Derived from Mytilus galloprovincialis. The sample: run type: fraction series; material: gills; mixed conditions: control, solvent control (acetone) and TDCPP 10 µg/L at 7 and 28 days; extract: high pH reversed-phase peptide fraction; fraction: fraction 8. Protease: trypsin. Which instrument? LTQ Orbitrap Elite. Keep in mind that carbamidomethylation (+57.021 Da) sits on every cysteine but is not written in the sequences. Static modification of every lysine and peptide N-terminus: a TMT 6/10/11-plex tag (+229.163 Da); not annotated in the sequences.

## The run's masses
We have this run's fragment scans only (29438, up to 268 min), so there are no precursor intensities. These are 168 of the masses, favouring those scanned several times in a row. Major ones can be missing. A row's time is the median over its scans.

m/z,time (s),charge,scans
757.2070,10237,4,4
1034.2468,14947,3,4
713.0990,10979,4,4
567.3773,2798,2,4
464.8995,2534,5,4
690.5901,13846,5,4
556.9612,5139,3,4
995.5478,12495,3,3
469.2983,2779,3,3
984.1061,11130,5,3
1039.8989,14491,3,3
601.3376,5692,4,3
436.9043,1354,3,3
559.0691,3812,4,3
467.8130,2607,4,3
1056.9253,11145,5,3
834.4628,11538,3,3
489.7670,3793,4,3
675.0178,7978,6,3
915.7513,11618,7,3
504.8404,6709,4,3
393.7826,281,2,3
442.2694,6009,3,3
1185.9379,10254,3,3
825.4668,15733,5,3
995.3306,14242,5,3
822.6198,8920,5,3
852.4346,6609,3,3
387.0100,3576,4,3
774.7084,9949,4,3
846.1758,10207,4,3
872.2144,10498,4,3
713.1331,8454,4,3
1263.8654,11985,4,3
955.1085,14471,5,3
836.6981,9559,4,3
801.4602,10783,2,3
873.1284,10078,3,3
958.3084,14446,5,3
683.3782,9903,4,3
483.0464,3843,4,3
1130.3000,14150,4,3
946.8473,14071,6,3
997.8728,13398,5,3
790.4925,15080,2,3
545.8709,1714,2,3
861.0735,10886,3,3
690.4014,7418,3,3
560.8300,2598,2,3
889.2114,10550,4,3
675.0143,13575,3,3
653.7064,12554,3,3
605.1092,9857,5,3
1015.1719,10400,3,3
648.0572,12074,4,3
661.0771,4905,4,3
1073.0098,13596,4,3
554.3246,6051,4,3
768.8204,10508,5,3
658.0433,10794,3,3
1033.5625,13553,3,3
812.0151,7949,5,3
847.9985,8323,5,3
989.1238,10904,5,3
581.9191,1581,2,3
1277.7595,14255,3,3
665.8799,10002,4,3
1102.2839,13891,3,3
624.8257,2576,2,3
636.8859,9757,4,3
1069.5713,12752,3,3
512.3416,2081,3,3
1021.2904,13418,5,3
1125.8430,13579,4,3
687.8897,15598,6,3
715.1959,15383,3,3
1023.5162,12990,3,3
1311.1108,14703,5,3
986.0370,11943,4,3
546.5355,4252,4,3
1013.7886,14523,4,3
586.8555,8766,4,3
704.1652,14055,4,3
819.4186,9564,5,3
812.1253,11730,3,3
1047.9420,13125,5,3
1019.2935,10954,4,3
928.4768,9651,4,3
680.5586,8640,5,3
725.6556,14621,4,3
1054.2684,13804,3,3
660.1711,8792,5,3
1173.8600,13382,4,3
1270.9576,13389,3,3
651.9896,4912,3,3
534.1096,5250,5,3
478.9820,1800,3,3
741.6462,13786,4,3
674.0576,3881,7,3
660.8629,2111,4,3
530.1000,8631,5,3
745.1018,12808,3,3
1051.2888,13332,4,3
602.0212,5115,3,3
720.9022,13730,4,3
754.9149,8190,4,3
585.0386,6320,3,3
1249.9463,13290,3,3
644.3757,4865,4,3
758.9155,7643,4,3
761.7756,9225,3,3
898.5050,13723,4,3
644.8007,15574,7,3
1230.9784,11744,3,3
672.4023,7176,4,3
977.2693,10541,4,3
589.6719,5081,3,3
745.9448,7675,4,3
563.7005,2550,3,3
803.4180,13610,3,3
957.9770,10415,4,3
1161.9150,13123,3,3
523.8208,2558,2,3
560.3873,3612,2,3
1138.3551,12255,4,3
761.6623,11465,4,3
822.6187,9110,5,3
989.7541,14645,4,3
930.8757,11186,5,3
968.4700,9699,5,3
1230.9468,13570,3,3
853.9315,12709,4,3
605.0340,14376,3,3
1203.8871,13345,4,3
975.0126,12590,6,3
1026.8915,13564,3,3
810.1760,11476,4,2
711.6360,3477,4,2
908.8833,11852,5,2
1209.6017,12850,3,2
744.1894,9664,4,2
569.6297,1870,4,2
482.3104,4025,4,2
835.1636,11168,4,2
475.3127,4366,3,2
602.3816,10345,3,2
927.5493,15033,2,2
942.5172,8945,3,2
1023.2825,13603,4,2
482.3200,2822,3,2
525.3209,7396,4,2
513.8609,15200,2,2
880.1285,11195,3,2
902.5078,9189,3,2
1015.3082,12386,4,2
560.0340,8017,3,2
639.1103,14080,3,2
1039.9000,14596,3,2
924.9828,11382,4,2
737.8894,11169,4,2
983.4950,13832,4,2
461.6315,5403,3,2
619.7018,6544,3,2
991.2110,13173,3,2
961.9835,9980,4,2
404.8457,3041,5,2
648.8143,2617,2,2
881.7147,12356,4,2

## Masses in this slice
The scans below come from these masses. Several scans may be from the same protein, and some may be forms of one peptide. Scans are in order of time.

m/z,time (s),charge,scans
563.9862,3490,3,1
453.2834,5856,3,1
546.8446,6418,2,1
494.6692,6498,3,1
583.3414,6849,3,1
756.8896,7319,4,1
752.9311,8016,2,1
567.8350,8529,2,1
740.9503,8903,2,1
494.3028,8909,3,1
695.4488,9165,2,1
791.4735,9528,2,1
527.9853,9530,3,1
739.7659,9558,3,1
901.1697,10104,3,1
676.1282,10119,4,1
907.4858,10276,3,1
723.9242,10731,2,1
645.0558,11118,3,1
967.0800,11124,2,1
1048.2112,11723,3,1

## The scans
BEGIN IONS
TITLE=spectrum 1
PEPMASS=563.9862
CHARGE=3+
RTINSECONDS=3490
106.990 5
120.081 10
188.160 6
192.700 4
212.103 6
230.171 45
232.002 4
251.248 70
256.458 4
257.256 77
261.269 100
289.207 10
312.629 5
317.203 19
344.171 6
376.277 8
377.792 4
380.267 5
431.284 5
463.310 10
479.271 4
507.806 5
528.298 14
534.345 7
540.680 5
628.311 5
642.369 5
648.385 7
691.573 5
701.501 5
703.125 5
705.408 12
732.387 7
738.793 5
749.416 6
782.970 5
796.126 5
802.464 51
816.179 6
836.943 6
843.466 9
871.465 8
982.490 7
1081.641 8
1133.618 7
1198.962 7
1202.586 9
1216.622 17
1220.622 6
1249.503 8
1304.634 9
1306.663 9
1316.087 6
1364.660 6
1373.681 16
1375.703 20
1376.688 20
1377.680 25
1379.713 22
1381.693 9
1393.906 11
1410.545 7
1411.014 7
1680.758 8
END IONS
Marked peaks: imm. F 120.081; cleaved tag 230.171; a1 289.207; b1 317.203; y1 376.277; y2 463.310; b3 528.298; y3 534.345; y4 648.385; y5 705.408; b5 732.387; y6 802.464; b6-NH3 871.465
What it could be:
1. SPNFGRPGNASK	0.99

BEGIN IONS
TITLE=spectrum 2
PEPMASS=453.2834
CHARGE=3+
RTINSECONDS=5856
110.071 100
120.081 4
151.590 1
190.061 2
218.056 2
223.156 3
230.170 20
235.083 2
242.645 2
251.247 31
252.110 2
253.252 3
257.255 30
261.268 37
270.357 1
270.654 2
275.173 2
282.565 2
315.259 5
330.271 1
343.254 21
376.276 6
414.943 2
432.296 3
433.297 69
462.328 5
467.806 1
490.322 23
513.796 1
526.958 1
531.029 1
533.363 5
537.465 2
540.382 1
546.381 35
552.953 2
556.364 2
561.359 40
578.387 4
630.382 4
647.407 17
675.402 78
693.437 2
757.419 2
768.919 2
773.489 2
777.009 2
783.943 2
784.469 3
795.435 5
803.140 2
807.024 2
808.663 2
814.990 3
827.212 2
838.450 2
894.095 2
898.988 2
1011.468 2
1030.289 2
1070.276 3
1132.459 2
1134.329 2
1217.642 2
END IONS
Marked peaks: imm. H 110.071; imm. F 120.081; cleaved tag 230.170; int(NH) 252.110; a1 315.259; b1 343.254; y1 376.276; y2 433.297; a2 462.328; b2 490.322; a3 533.363; y3 546.381; b3 561.359; a4 647.407; b4 675.402; b5-NH3 795.435
What it could be:
1. LFANHLGK	0.99

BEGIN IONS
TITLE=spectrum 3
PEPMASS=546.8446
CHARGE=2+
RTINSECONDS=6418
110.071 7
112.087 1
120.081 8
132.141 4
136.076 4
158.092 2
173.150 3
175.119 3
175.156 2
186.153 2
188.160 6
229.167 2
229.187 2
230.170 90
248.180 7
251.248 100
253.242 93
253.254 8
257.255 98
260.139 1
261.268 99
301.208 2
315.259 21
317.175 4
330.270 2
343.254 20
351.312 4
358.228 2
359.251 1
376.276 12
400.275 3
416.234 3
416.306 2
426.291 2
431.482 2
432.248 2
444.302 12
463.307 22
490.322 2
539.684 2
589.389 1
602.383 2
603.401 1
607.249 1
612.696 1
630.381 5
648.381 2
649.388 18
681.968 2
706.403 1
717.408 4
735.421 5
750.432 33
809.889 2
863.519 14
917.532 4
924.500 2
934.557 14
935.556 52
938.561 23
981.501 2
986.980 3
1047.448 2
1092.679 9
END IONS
Marked peaks: no ion series assigned
What it could be: no confident match

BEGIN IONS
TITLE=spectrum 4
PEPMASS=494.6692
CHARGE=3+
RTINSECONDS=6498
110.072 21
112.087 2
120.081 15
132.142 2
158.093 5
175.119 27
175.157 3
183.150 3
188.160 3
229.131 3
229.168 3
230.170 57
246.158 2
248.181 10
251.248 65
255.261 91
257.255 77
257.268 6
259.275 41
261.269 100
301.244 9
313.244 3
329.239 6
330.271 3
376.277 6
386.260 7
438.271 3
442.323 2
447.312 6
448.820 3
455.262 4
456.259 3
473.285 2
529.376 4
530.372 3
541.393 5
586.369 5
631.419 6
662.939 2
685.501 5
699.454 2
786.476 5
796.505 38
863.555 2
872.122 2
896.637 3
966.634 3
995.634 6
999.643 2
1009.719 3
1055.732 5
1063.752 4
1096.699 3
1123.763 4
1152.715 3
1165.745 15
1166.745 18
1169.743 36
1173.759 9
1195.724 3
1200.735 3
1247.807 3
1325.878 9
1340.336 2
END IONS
Marked peaks: imm. R-NH3 112.087; y1-NH3 158.093; y1 175.119; y2-NH3 229.131; cleaved tag 230.170; y2 246.158; a1 301.244; b1 329.239; b4++ 448.820; y4-NH3 456.259; y4 473.285; y5 586.369; y6 699.454; y7 796.505; b4 896.637; b5 1009.719; b6 1123.763
What it could be:
1. VKPLLNIAR	0.90

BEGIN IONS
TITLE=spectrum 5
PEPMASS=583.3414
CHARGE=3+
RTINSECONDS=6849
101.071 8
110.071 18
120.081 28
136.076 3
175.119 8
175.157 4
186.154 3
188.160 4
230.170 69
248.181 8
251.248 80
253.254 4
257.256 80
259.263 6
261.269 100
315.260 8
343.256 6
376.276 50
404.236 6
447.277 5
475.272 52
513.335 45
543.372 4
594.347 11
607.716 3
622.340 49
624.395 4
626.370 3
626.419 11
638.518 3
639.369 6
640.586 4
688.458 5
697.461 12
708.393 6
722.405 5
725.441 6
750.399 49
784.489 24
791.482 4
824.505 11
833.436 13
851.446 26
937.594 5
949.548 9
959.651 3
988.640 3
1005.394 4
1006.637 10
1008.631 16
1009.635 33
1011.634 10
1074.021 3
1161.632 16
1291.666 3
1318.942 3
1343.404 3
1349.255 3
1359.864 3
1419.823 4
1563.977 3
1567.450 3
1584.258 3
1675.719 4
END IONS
Marked peaks: imm. Q 101.071; imm. H 110.071; imm. F 120.081; cleaved tag 230.170; y1 376.276; b2 404.236; a3 447.277; b3 475.272; y2 513.335; a4 594.347; b4 622.340; y3 626.419; y4 697.461; a5 722.405; b5 750.399; y5 784.489; b6-H2O 833.436; b6 851.446
What it could be:
1. SSAFQTISALHK	0.99

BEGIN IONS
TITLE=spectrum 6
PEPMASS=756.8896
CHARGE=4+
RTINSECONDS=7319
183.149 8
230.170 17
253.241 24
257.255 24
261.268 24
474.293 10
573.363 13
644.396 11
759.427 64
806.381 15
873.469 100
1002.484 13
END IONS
Marked peaks: cleaved tag 230.170; b2 474.293; b3 573.363; b4 644.396; b5 759.427; y8 806.381; b6 873.469; y10-NH3 1002.484
What it could be:
1. MIVADNPIIPNNAEFHGRPMTSSGAR	0.60
2. something else	0.40

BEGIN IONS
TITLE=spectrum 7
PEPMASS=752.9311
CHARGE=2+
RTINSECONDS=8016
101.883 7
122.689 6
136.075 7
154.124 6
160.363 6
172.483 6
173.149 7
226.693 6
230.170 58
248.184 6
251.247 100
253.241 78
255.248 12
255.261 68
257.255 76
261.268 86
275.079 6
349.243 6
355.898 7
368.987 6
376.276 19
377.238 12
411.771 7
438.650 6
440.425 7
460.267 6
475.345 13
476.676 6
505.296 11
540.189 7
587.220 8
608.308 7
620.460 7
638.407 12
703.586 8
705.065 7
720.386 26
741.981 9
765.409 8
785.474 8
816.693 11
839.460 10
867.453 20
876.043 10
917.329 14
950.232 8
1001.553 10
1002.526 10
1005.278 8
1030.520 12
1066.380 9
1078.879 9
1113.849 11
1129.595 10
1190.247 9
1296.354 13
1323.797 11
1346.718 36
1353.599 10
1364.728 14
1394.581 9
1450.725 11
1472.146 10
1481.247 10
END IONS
Marked peaks: imm. Y 136.075; cleaved tag 230.170; a1 349.243; y1 376.276; b1 377.238; y2 475.345; b2 505.296; y3 638.407; b4 720.386; y4 785.474; a5 839.460; b5 867.453; a6 1002.526; b6 1030.520; b7 1129.595
What it could be:
1. FQTNFYVK	0.99

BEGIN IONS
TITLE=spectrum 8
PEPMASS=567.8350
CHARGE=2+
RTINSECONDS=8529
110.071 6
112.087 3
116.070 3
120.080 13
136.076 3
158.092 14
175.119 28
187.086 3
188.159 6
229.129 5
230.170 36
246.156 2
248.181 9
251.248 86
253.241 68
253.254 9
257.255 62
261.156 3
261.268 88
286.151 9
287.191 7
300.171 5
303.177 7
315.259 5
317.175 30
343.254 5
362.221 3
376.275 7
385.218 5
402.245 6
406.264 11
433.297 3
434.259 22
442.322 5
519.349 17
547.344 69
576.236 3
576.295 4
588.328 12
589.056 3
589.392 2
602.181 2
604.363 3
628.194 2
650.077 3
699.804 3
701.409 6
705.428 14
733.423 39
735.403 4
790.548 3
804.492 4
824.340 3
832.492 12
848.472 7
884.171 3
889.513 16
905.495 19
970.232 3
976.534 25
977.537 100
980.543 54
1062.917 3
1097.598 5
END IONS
Marked peaks: imm. R-NH3 112.087; imm. F 120.080; y1-NH3 158.092; y1 175.119; y2-NH3 229.129; cleaved tag 230.170; y2 246.156; y3-NH3 286.151; b1 287.191; y3 303.177; y4-NH3 385.218; y4 402.245; a2 406.264; b2 434.259; a3 519.349; b3 547.344; y5 588.328; y6 701.409; a4 705.428; b4 733.423; a5 804.492; b5 832.492; y7 848.472; b6 889.513
What it could be:
1. GFLWVGAR	0.99

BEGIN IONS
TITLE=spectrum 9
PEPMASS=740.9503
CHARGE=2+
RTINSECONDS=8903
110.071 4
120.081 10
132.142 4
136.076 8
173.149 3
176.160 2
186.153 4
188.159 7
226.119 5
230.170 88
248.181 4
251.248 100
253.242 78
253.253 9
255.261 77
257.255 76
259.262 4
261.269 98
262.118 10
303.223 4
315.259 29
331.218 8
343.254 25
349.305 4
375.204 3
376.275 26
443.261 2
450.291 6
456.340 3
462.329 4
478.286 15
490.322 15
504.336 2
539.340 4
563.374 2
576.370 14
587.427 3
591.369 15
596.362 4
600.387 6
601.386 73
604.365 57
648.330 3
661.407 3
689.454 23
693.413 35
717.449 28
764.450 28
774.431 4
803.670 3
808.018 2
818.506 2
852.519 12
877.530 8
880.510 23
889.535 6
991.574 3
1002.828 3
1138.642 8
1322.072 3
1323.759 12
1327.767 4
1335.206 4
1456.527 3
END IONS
Marked peaks: imm. F 120.081; imm. Y 136.076; cleaved tag 230.170; a1 315.259; b1 343.254; int(FNI) 375.204; y1 376.275; a2 462.329; b2 490.322; y2 504.336; a3 576.370; y3 601.386; b3 604.365; a4 689.454; b4 717.449; y4 764.450; a5 852.519; y5 877.530; b5 880.510; y6 991.574; y7 1138.642
What it could be:
1. IFNIYPQK	0.99

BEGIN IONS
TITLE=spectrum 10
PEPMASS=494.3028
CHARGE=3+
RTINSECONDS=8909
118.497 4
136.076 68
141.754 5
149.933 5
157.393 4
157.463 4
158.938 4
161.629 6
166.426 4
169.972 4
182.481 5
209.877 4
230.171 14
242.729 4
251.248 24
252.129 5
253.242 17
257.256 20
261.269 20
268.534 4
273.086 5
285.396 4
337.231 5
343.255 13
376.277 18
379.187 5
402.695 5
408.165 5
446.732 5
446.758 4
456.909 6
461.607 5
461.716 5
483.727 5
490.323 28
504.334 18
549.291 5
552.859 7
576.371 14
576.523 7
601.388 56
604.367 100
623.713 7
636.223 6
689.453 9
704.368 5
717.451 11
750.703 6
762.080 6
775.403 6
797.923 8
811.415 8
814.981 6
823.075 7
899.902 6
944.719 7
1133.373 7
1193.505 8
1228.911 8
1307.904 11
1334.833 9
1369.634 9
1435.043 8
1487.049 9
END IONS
The same neutral mass as scan 9, at another charge and at about the same time. Shared peaks include that scan's b1, b2, b3, b4, y1, y2 and y3.
Marked peaks: imm. Y 136.076; cleaved tag 230.171; b1 343.255; y1 376.277; b2 490.323; y2 504.334; a3 576.371; y3 601.388; b3 604.367; a4 689.453; b4 717.451
What it could be:
1. IFNIYPQK	0.99

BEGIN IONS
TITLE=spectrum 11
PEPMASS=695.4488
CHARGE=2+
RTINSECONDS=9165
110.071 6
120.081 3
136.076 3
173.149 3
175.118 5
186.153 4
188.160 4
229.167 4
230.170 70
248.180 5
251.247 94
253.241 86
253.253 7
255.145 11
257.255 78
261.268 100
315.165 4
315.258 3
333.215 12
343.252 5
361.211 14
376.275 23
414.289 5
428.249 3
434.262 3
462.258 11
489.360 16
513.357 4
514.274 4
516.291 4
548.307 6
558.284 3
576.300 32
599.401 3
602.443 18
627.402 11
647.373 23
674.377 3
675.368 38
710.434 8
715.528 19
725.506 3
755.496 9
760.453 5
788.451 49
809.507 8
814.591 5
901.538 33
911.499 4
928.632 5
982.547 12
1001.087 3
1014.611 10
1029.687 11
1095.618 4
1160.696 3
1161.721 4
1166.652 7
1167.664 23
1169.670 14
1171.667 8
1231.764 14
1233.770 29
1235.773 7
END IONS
Marked peaks: cleaved tag 230.170; int(TNV) 315.165; a1 333.215; b1 361.211; y1 376.275; int(TNVL) 428.249; a2 434.262; b2 462.258; y2 489.360; a3 548.307; b3 576.300; y3 602.443; a4 647.373; b4 675.368; y4 715.528; a5 760.453; b5 788.451; y5 814.591; b6 901.538; y6 928.632; b7 1014.611; y7 1029.687
What it could be:
1. MTNVLLLK	0.99

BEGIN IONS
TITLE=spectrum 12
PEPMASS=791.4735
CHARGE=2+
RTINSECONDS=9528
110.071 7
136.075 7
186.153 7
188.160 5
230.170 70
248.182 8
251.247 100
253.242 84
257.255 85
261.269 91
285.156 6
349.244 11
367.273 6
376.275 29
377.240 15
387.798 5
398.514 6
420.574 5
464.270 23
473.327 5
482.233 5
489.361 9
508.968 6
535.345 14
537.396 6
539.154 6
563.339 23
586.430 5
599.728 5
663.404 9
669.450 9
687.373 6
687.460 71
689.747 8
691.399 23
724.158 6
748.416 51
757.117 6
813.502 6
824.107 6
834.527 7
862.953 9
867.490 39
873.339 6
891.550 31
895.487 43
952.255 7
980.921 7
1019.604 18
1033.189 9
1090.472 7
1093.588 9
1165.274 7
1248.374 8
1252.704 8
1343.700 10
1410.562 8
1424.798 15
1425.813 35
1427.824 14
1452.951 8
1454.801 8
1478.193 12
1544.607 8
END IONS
Marked peaks: cleaved tag 230.170; int(VQG) 285.156; a1 349.244; y1 376.275; b1 377.240; b2 464.270; y2 489.361; a3 535.345; b3 563.339; a4 663.404; y4-H2O 669.450; y4 687.460; b4 691.399; b5 748.416; y5 834.527; a6 867.490; y6 891.550; b6 895.487; y7 1019.604; b8 1093.588
What it could be:
1. FSVQGFPTIK	0.99

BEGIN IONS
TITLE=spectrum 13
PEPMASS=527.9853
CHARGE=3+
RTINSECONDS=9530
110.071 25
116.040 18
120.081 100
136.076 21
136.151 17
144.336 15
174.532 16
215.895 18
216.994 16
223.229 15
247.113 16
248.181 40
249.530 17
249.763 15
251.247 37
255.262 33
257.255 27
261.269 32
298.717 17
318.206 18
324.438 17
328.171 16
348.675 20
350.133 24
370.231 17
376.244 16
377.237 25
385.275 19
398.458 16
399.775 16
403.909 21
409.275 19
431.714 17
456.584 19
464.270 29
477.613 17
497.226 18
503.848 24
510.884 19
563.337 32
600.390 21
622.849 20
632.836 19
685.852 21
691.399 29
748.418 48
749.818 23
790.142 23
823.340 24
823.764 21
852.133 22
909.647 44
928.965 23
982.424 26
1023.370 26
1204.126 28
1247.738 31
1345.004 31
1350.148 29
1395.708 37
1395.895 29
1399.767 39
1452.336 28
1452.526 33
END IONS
Same neutral mass as scan 12, at another charge and at about the same time. Shared peaks include that scan's b1, b2, b3, b4 and b5.
Marked peaks: imm. F 120.081; b1 377.237; b2 464.270; b3 563.337; b4 691.399; b5 748.418
What it could be:
1. FSVQGFPTIK	0.95

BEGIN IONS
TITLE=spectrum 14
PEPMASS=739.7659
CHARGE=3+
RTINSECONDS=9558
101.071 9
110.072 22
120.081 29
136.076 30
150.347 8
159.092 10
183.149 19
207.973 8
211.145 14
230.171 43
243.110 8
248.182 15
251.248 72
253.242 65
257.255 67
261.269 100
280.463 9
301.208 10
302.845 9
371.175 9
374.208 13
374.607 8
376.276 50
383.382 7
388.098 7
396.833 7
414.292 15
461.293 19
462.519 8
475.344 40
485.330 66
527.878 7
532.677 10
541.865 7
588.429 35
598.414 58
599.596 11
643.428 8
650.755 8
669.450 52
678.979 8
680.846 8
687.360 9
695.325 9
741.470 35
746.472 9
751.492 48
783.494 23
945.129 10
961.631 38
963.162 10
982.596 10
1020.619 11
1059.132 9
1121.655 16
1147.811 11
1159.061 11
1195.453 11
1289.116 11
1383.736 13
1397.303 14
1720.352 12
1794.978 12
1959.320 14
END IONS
Marked peaks: imm. Q 101.071; imm. Y 136.076; cleaved tag 230.171; b1 301.208; int(CPL) 371.175; int(PLY) 374.208; y1 376.276; b2 414.292; y2 475.344; b3 485.330; y3 588.429; b4 598.414; b5 669.450; y4 751.492; b6 783.494; y6 961.631; b8 982.596; y7 1121.655
What it could be:
1. AIAIANQANCPLYIVK	0.99

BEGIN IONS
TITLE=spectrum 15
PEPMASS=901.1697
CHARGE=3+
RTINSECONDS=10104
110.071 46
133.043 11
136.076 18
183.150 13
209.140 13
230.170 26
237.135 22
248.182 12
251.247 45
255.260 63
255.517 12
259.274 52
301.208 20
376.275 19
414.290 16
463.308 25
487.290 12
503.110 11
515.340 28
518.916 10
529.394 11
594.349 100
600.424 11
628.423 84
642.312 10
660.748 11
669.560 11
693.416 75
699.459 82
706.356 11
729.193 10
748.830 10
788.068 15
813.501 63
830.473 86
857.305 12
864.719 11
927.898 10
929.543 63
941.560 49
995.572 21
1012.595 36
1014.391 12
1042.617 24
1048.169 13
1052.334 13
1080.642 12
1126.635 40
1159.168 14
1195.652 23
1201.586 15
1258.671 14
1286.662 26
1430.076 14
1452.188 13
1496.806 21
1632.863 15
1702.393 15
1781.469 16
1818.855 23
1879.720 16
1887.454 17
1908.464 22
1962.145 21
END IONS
Marked peaks: imm. H 110.071; imm. C(cam) 133.043; imm. Y 136.076; int(VH-CO) 209.140; cleaved tag 230.170; int(VH) 237.135; b1 301.208; y1 376.275; b2 414.290; y2 463.308; int(PLYI) 487.290; b3 515.340; y3 594.349; a4 600.424; b4 628.423; y4 693.416; b5 699.459; b6 813.501; y5 830.473; y6 929.543; b7 941.560; b8-NH3 995.572; b8 1012.595; y7 1042.617; b9 1126.635; a10 1258.671; b10 1286.662; b12 1496.806
What it could be:
1. AITLANQANCPLYIVHVMSK	0.99

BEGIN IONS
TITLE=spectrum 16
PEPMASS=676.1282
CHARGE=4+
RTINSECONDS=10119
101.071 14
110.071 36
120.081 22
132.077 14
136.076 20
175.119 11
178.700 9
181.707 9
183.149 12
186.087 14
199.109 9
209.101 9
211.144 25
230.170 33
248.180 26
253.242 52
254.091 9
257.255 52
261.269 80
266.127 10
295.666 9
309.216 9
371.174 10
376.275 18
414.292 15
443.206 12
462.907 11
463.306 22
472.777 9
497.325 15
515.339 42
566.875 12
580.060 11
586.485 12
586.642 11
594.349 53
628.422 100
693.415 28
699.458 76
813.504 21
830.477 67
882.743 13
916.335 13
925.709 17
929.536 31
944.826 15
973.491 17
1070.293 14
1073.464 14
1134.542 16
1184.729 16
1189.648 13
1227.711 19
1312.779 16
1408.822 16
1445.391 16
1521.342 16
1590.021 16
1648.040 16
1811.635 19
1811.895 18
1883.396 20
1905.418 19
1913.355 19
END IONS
The same neutral mass as scan 15, at another charge and at about the same time. Shared peaks include that scan's b5, b6, y1, y2, y3, y4, y5 and y6.
Marked peaks: imm. Q 101.071; imm. H 110.071; imm. Y 136.076; cleaved tag 230.170; int(CPL) 371.174; y1 376.275; b2 414.292; y2 463.306; b3-H2O 497.325; b3 515.339; y3 594.349; b4 628.422; y4 693.415; b5 699.458; b6 813.504; y5 830.477; y6 929.536
What it could be:
1. AITLANQANCPLYIVHVMSK	0.99

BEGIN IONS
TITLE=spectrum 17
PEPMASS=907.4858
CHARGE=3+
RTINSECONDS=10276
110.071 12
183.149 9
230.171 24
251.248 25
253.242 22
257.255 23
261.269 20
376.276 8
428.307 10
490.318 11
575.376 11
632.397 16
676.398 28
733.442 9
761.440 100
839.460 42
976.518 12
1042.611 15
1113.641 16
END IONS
Marked peaks: imm. H 110.071; cleaved tag 230.171; y1 376.276; b2 428.307; y2 490.318; b3 575.376; b4 632.397; y3 676.398; a5 733.442; b5 761.440; y4 839.460; y5 976.518; b8 1042.611; b9 1113.641
What it could be:
1. VVFGEPIAASLGTDGTHYWNK	0.99

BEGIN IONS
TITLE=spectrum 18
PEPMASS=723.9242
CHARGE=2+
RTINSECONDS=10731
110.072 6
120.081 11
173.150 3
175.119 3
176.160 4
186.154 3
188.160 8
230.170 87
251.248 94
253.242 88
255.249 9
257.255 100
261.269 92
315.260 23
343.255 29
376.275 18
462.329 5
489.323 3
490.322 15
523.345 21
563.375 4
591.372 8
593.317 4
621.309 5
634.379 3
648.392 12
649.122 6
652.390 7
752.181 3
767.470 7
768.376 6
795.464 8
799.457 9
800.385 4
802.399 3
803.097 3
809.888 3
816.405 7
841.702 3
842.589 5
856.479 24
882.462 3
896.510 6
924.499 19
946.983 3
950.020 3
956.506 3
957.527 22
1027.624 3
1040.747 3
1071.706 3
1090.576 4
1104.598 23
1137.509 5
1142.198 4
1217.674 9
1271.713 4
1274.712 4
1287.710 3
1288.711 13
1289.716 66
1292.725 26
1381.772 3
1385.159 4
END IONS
Marked peaks: imm. F 120.081; cleaved tag 230.170; a1 315.260; b1 343.255; y1 376.275; a2 462.329; b2 490.322; y2 523.345; a3 563.375; b3 591.372; y3-H2O 634.379; b4 648.392; y3 652.390; a5 767.470; b5 795.464; y4 799.457; y5 856.479; a6 896.510; b6 924.499; y6 957.527; y7 1104.598
What it could be:
1. LFTGFEFK	0.99

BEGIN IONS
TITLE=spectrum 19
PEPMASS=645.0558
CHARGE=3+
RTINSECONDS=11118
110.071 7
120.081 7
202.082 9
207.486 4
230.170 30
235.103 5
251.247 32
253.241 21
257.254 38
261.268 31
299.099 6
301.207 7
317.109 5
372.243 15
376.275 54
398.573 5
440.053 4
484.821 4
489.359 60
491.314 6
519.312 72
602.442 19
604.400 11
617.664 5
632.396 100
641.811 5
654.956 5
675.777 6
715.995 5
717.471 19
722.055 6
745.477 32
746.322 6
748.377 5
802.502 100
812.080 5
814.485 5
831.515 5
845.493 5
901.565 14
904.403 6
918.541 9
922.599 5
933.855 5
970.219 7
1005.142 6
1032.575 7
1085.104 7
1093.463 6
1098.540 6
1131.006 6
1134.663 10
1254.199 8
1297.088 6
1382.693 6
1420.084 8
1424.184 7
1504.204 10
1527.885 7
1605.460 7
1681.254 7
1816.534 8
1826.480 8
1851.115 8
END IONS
Marked peaks: imm. F 120.081; int(NS) 202.082; cleaved tag 230.170; int(SND-H2O) 299.099; b1 301.207; int(SND) 317.109; b2 372.243; y1 376.275; y2 489.359; a3 491.314; b3 519.312; y3 602.442; a4 604.400; b4 632.396; y4 717.471; b5 745.477; b6 802.502; y5-NH3 814.485; y5 831.515; b7 901.565; y6 918.541; y7 1032.575
What it could be:
1. AAFLLGVNSNDLLK	0.99

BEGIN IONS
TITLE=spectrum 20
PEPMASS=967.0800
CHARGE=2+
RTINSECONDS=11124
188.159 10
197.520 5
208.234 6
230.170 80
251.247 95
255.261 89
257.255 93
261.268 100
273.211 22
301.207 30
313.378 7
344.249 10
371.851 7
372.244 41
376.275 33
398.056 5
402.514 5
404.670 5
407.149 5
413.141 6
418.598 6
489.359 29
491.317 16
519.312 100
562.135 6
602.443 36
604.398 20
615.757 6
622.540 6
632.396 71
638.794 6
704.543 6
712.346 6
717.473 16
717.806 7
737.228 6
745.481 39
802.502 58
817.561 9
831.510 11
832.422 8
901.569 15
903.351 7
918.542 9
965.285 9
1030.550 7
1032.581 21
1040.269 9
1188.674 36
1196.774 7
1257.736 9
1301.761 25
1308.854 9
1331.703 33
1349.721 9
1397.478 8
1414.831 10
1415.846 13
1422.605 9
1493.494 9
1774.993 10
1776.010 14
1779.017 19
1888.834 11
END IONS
Same neutral mass as scan 19, at another charge and at about the same time. Recurring here: scan 19's b7, y1, y2, y3, y4, y5, y6 and y7.
Marked peaks: cleaved tag 230.170; a1 273.211; b1 301.207; a2 344.249; b2 372.244; y1 376.275; y2 489.359; a3 491.317; b3 519.312; y3 602.443; a4 604.398; b4 632.396; y4 717.473; b5 745.481; b6 802.502; y5 831.510; b7 901.569; y6 918.542; y7 1032.581; y9 1188.674; y10 1301.761; b11 1331.703
What it could be:
1. AAFLLGVNSNDLLK	0.99

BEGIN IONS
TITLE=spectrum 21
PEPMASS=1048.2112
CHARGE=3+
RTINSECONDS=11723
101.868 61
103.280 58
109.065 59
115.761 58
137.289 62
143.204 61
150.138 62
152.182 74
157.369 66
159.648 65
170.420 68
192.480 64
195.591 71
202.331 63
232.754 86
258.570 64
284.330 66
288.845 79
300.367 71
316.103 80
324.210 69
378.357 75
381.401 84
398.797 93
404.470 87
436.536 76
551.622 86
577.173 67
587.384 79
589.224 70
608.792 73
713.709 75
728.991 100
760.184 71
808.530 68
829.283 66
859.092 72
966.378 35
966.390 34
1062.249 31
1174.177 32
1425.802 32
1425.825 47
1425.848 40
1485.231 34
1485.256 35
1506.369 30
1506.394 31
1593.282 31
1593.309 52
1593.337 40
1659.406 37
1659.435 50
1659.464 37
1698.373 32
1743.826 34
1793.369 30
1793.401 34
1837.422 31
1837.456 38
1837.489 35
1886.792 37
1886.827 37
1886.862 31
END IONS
Marked peaks: no ion series assigned
What it could be: not identified

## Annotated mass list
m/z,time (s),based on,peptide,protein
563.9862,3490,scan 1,SPNFGRPGNASK,MHC
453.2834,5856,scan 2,LFANHLGK,MHC
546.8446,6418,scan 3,unknown,-
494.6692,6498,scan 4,VKPLLNIAR,MHC
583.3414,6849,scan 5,SSAFQTISALHK,MHC
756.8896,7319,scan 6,MIVADNPIIPNNAEFHGRPMTSSGAR (uncertain),"dihydropyrimidinase (A0A8B6H9E3), if the peptide is right"
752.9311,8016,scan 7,FQTNFYVK,Tripartite motif-containing protein 2/3 (A0A8B6EQ81)
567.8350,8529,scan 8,GFLWVGAR,Tripartite motif-containing protein 2/3 (A0A8B6EQ81)
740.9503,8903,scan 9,IFNIYPQK,dihydropyrimidinase (A0A8B6H9E3)
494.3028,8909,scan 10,IFNIYPQK,dihydropyrimidinase (A0A8B6H9E3)
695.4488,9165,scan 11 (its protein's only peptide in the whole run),MTNVLLLK,Polypyrimidine tract-binding protein 1 (A0A8B6BKT4) (rests on one peptide)
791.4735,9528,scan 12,FSVQGFPTIK,protein disulfide-isomerase (A0A8B6FXU3)
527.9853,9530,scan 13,FSVQGFPTIK,protein disulfide-isomerase (A0A8B6FXU3)
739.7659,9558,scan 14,AIAIANQANCPLYIVK,a variant or close relative of dihydropyrimidinase (A0A8B6H9E3)
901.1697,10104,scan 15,AITLANQANCPLYIVHVMSK,dihydropyrimidinase (A0A8B6H9E3)
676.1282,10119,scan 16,AITLANQANCPLYIVHVMSK,dihydropyrimidinase (A0A8B6H9E3)
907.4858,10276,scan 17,VVFGEPIAASLGTDGTHYWNK,dihydropyrimidinase (A0A8B6H9E3)
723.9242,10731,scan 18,LFTGFEFK,Protein DEK (A0A8B6DCF7)
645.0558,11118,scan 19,AAFLLGVNSNDLLK,MHC
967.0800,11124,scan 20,AAFLLGVNSNDLLK,MHC
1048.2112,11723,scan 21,unknown,-

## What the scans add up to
- Scans 1, 2, 4, 5, 19 and 20: 5 peptides of Myosin heavy chain (MHC, Q9U0S7). These scans cover residues 151-164, 319-338, 406-417 and 600-608 of its 1705 residues.
- Scans 7 and 8: 2 peptides of Tripartite motif-containing protein 2/3 (MGAL_10B088142, A0A8B6EQ81). These scans cover residues 74-81 and 619-626 of its 638 residues.
- Scans 9, 10, 14, 15, 16 and 17: 4 peptides of dihydropyrimidinase (MGAL_10B083983, A0A8B6H9E3) or of its close relatives. Scan 6 may belong here too.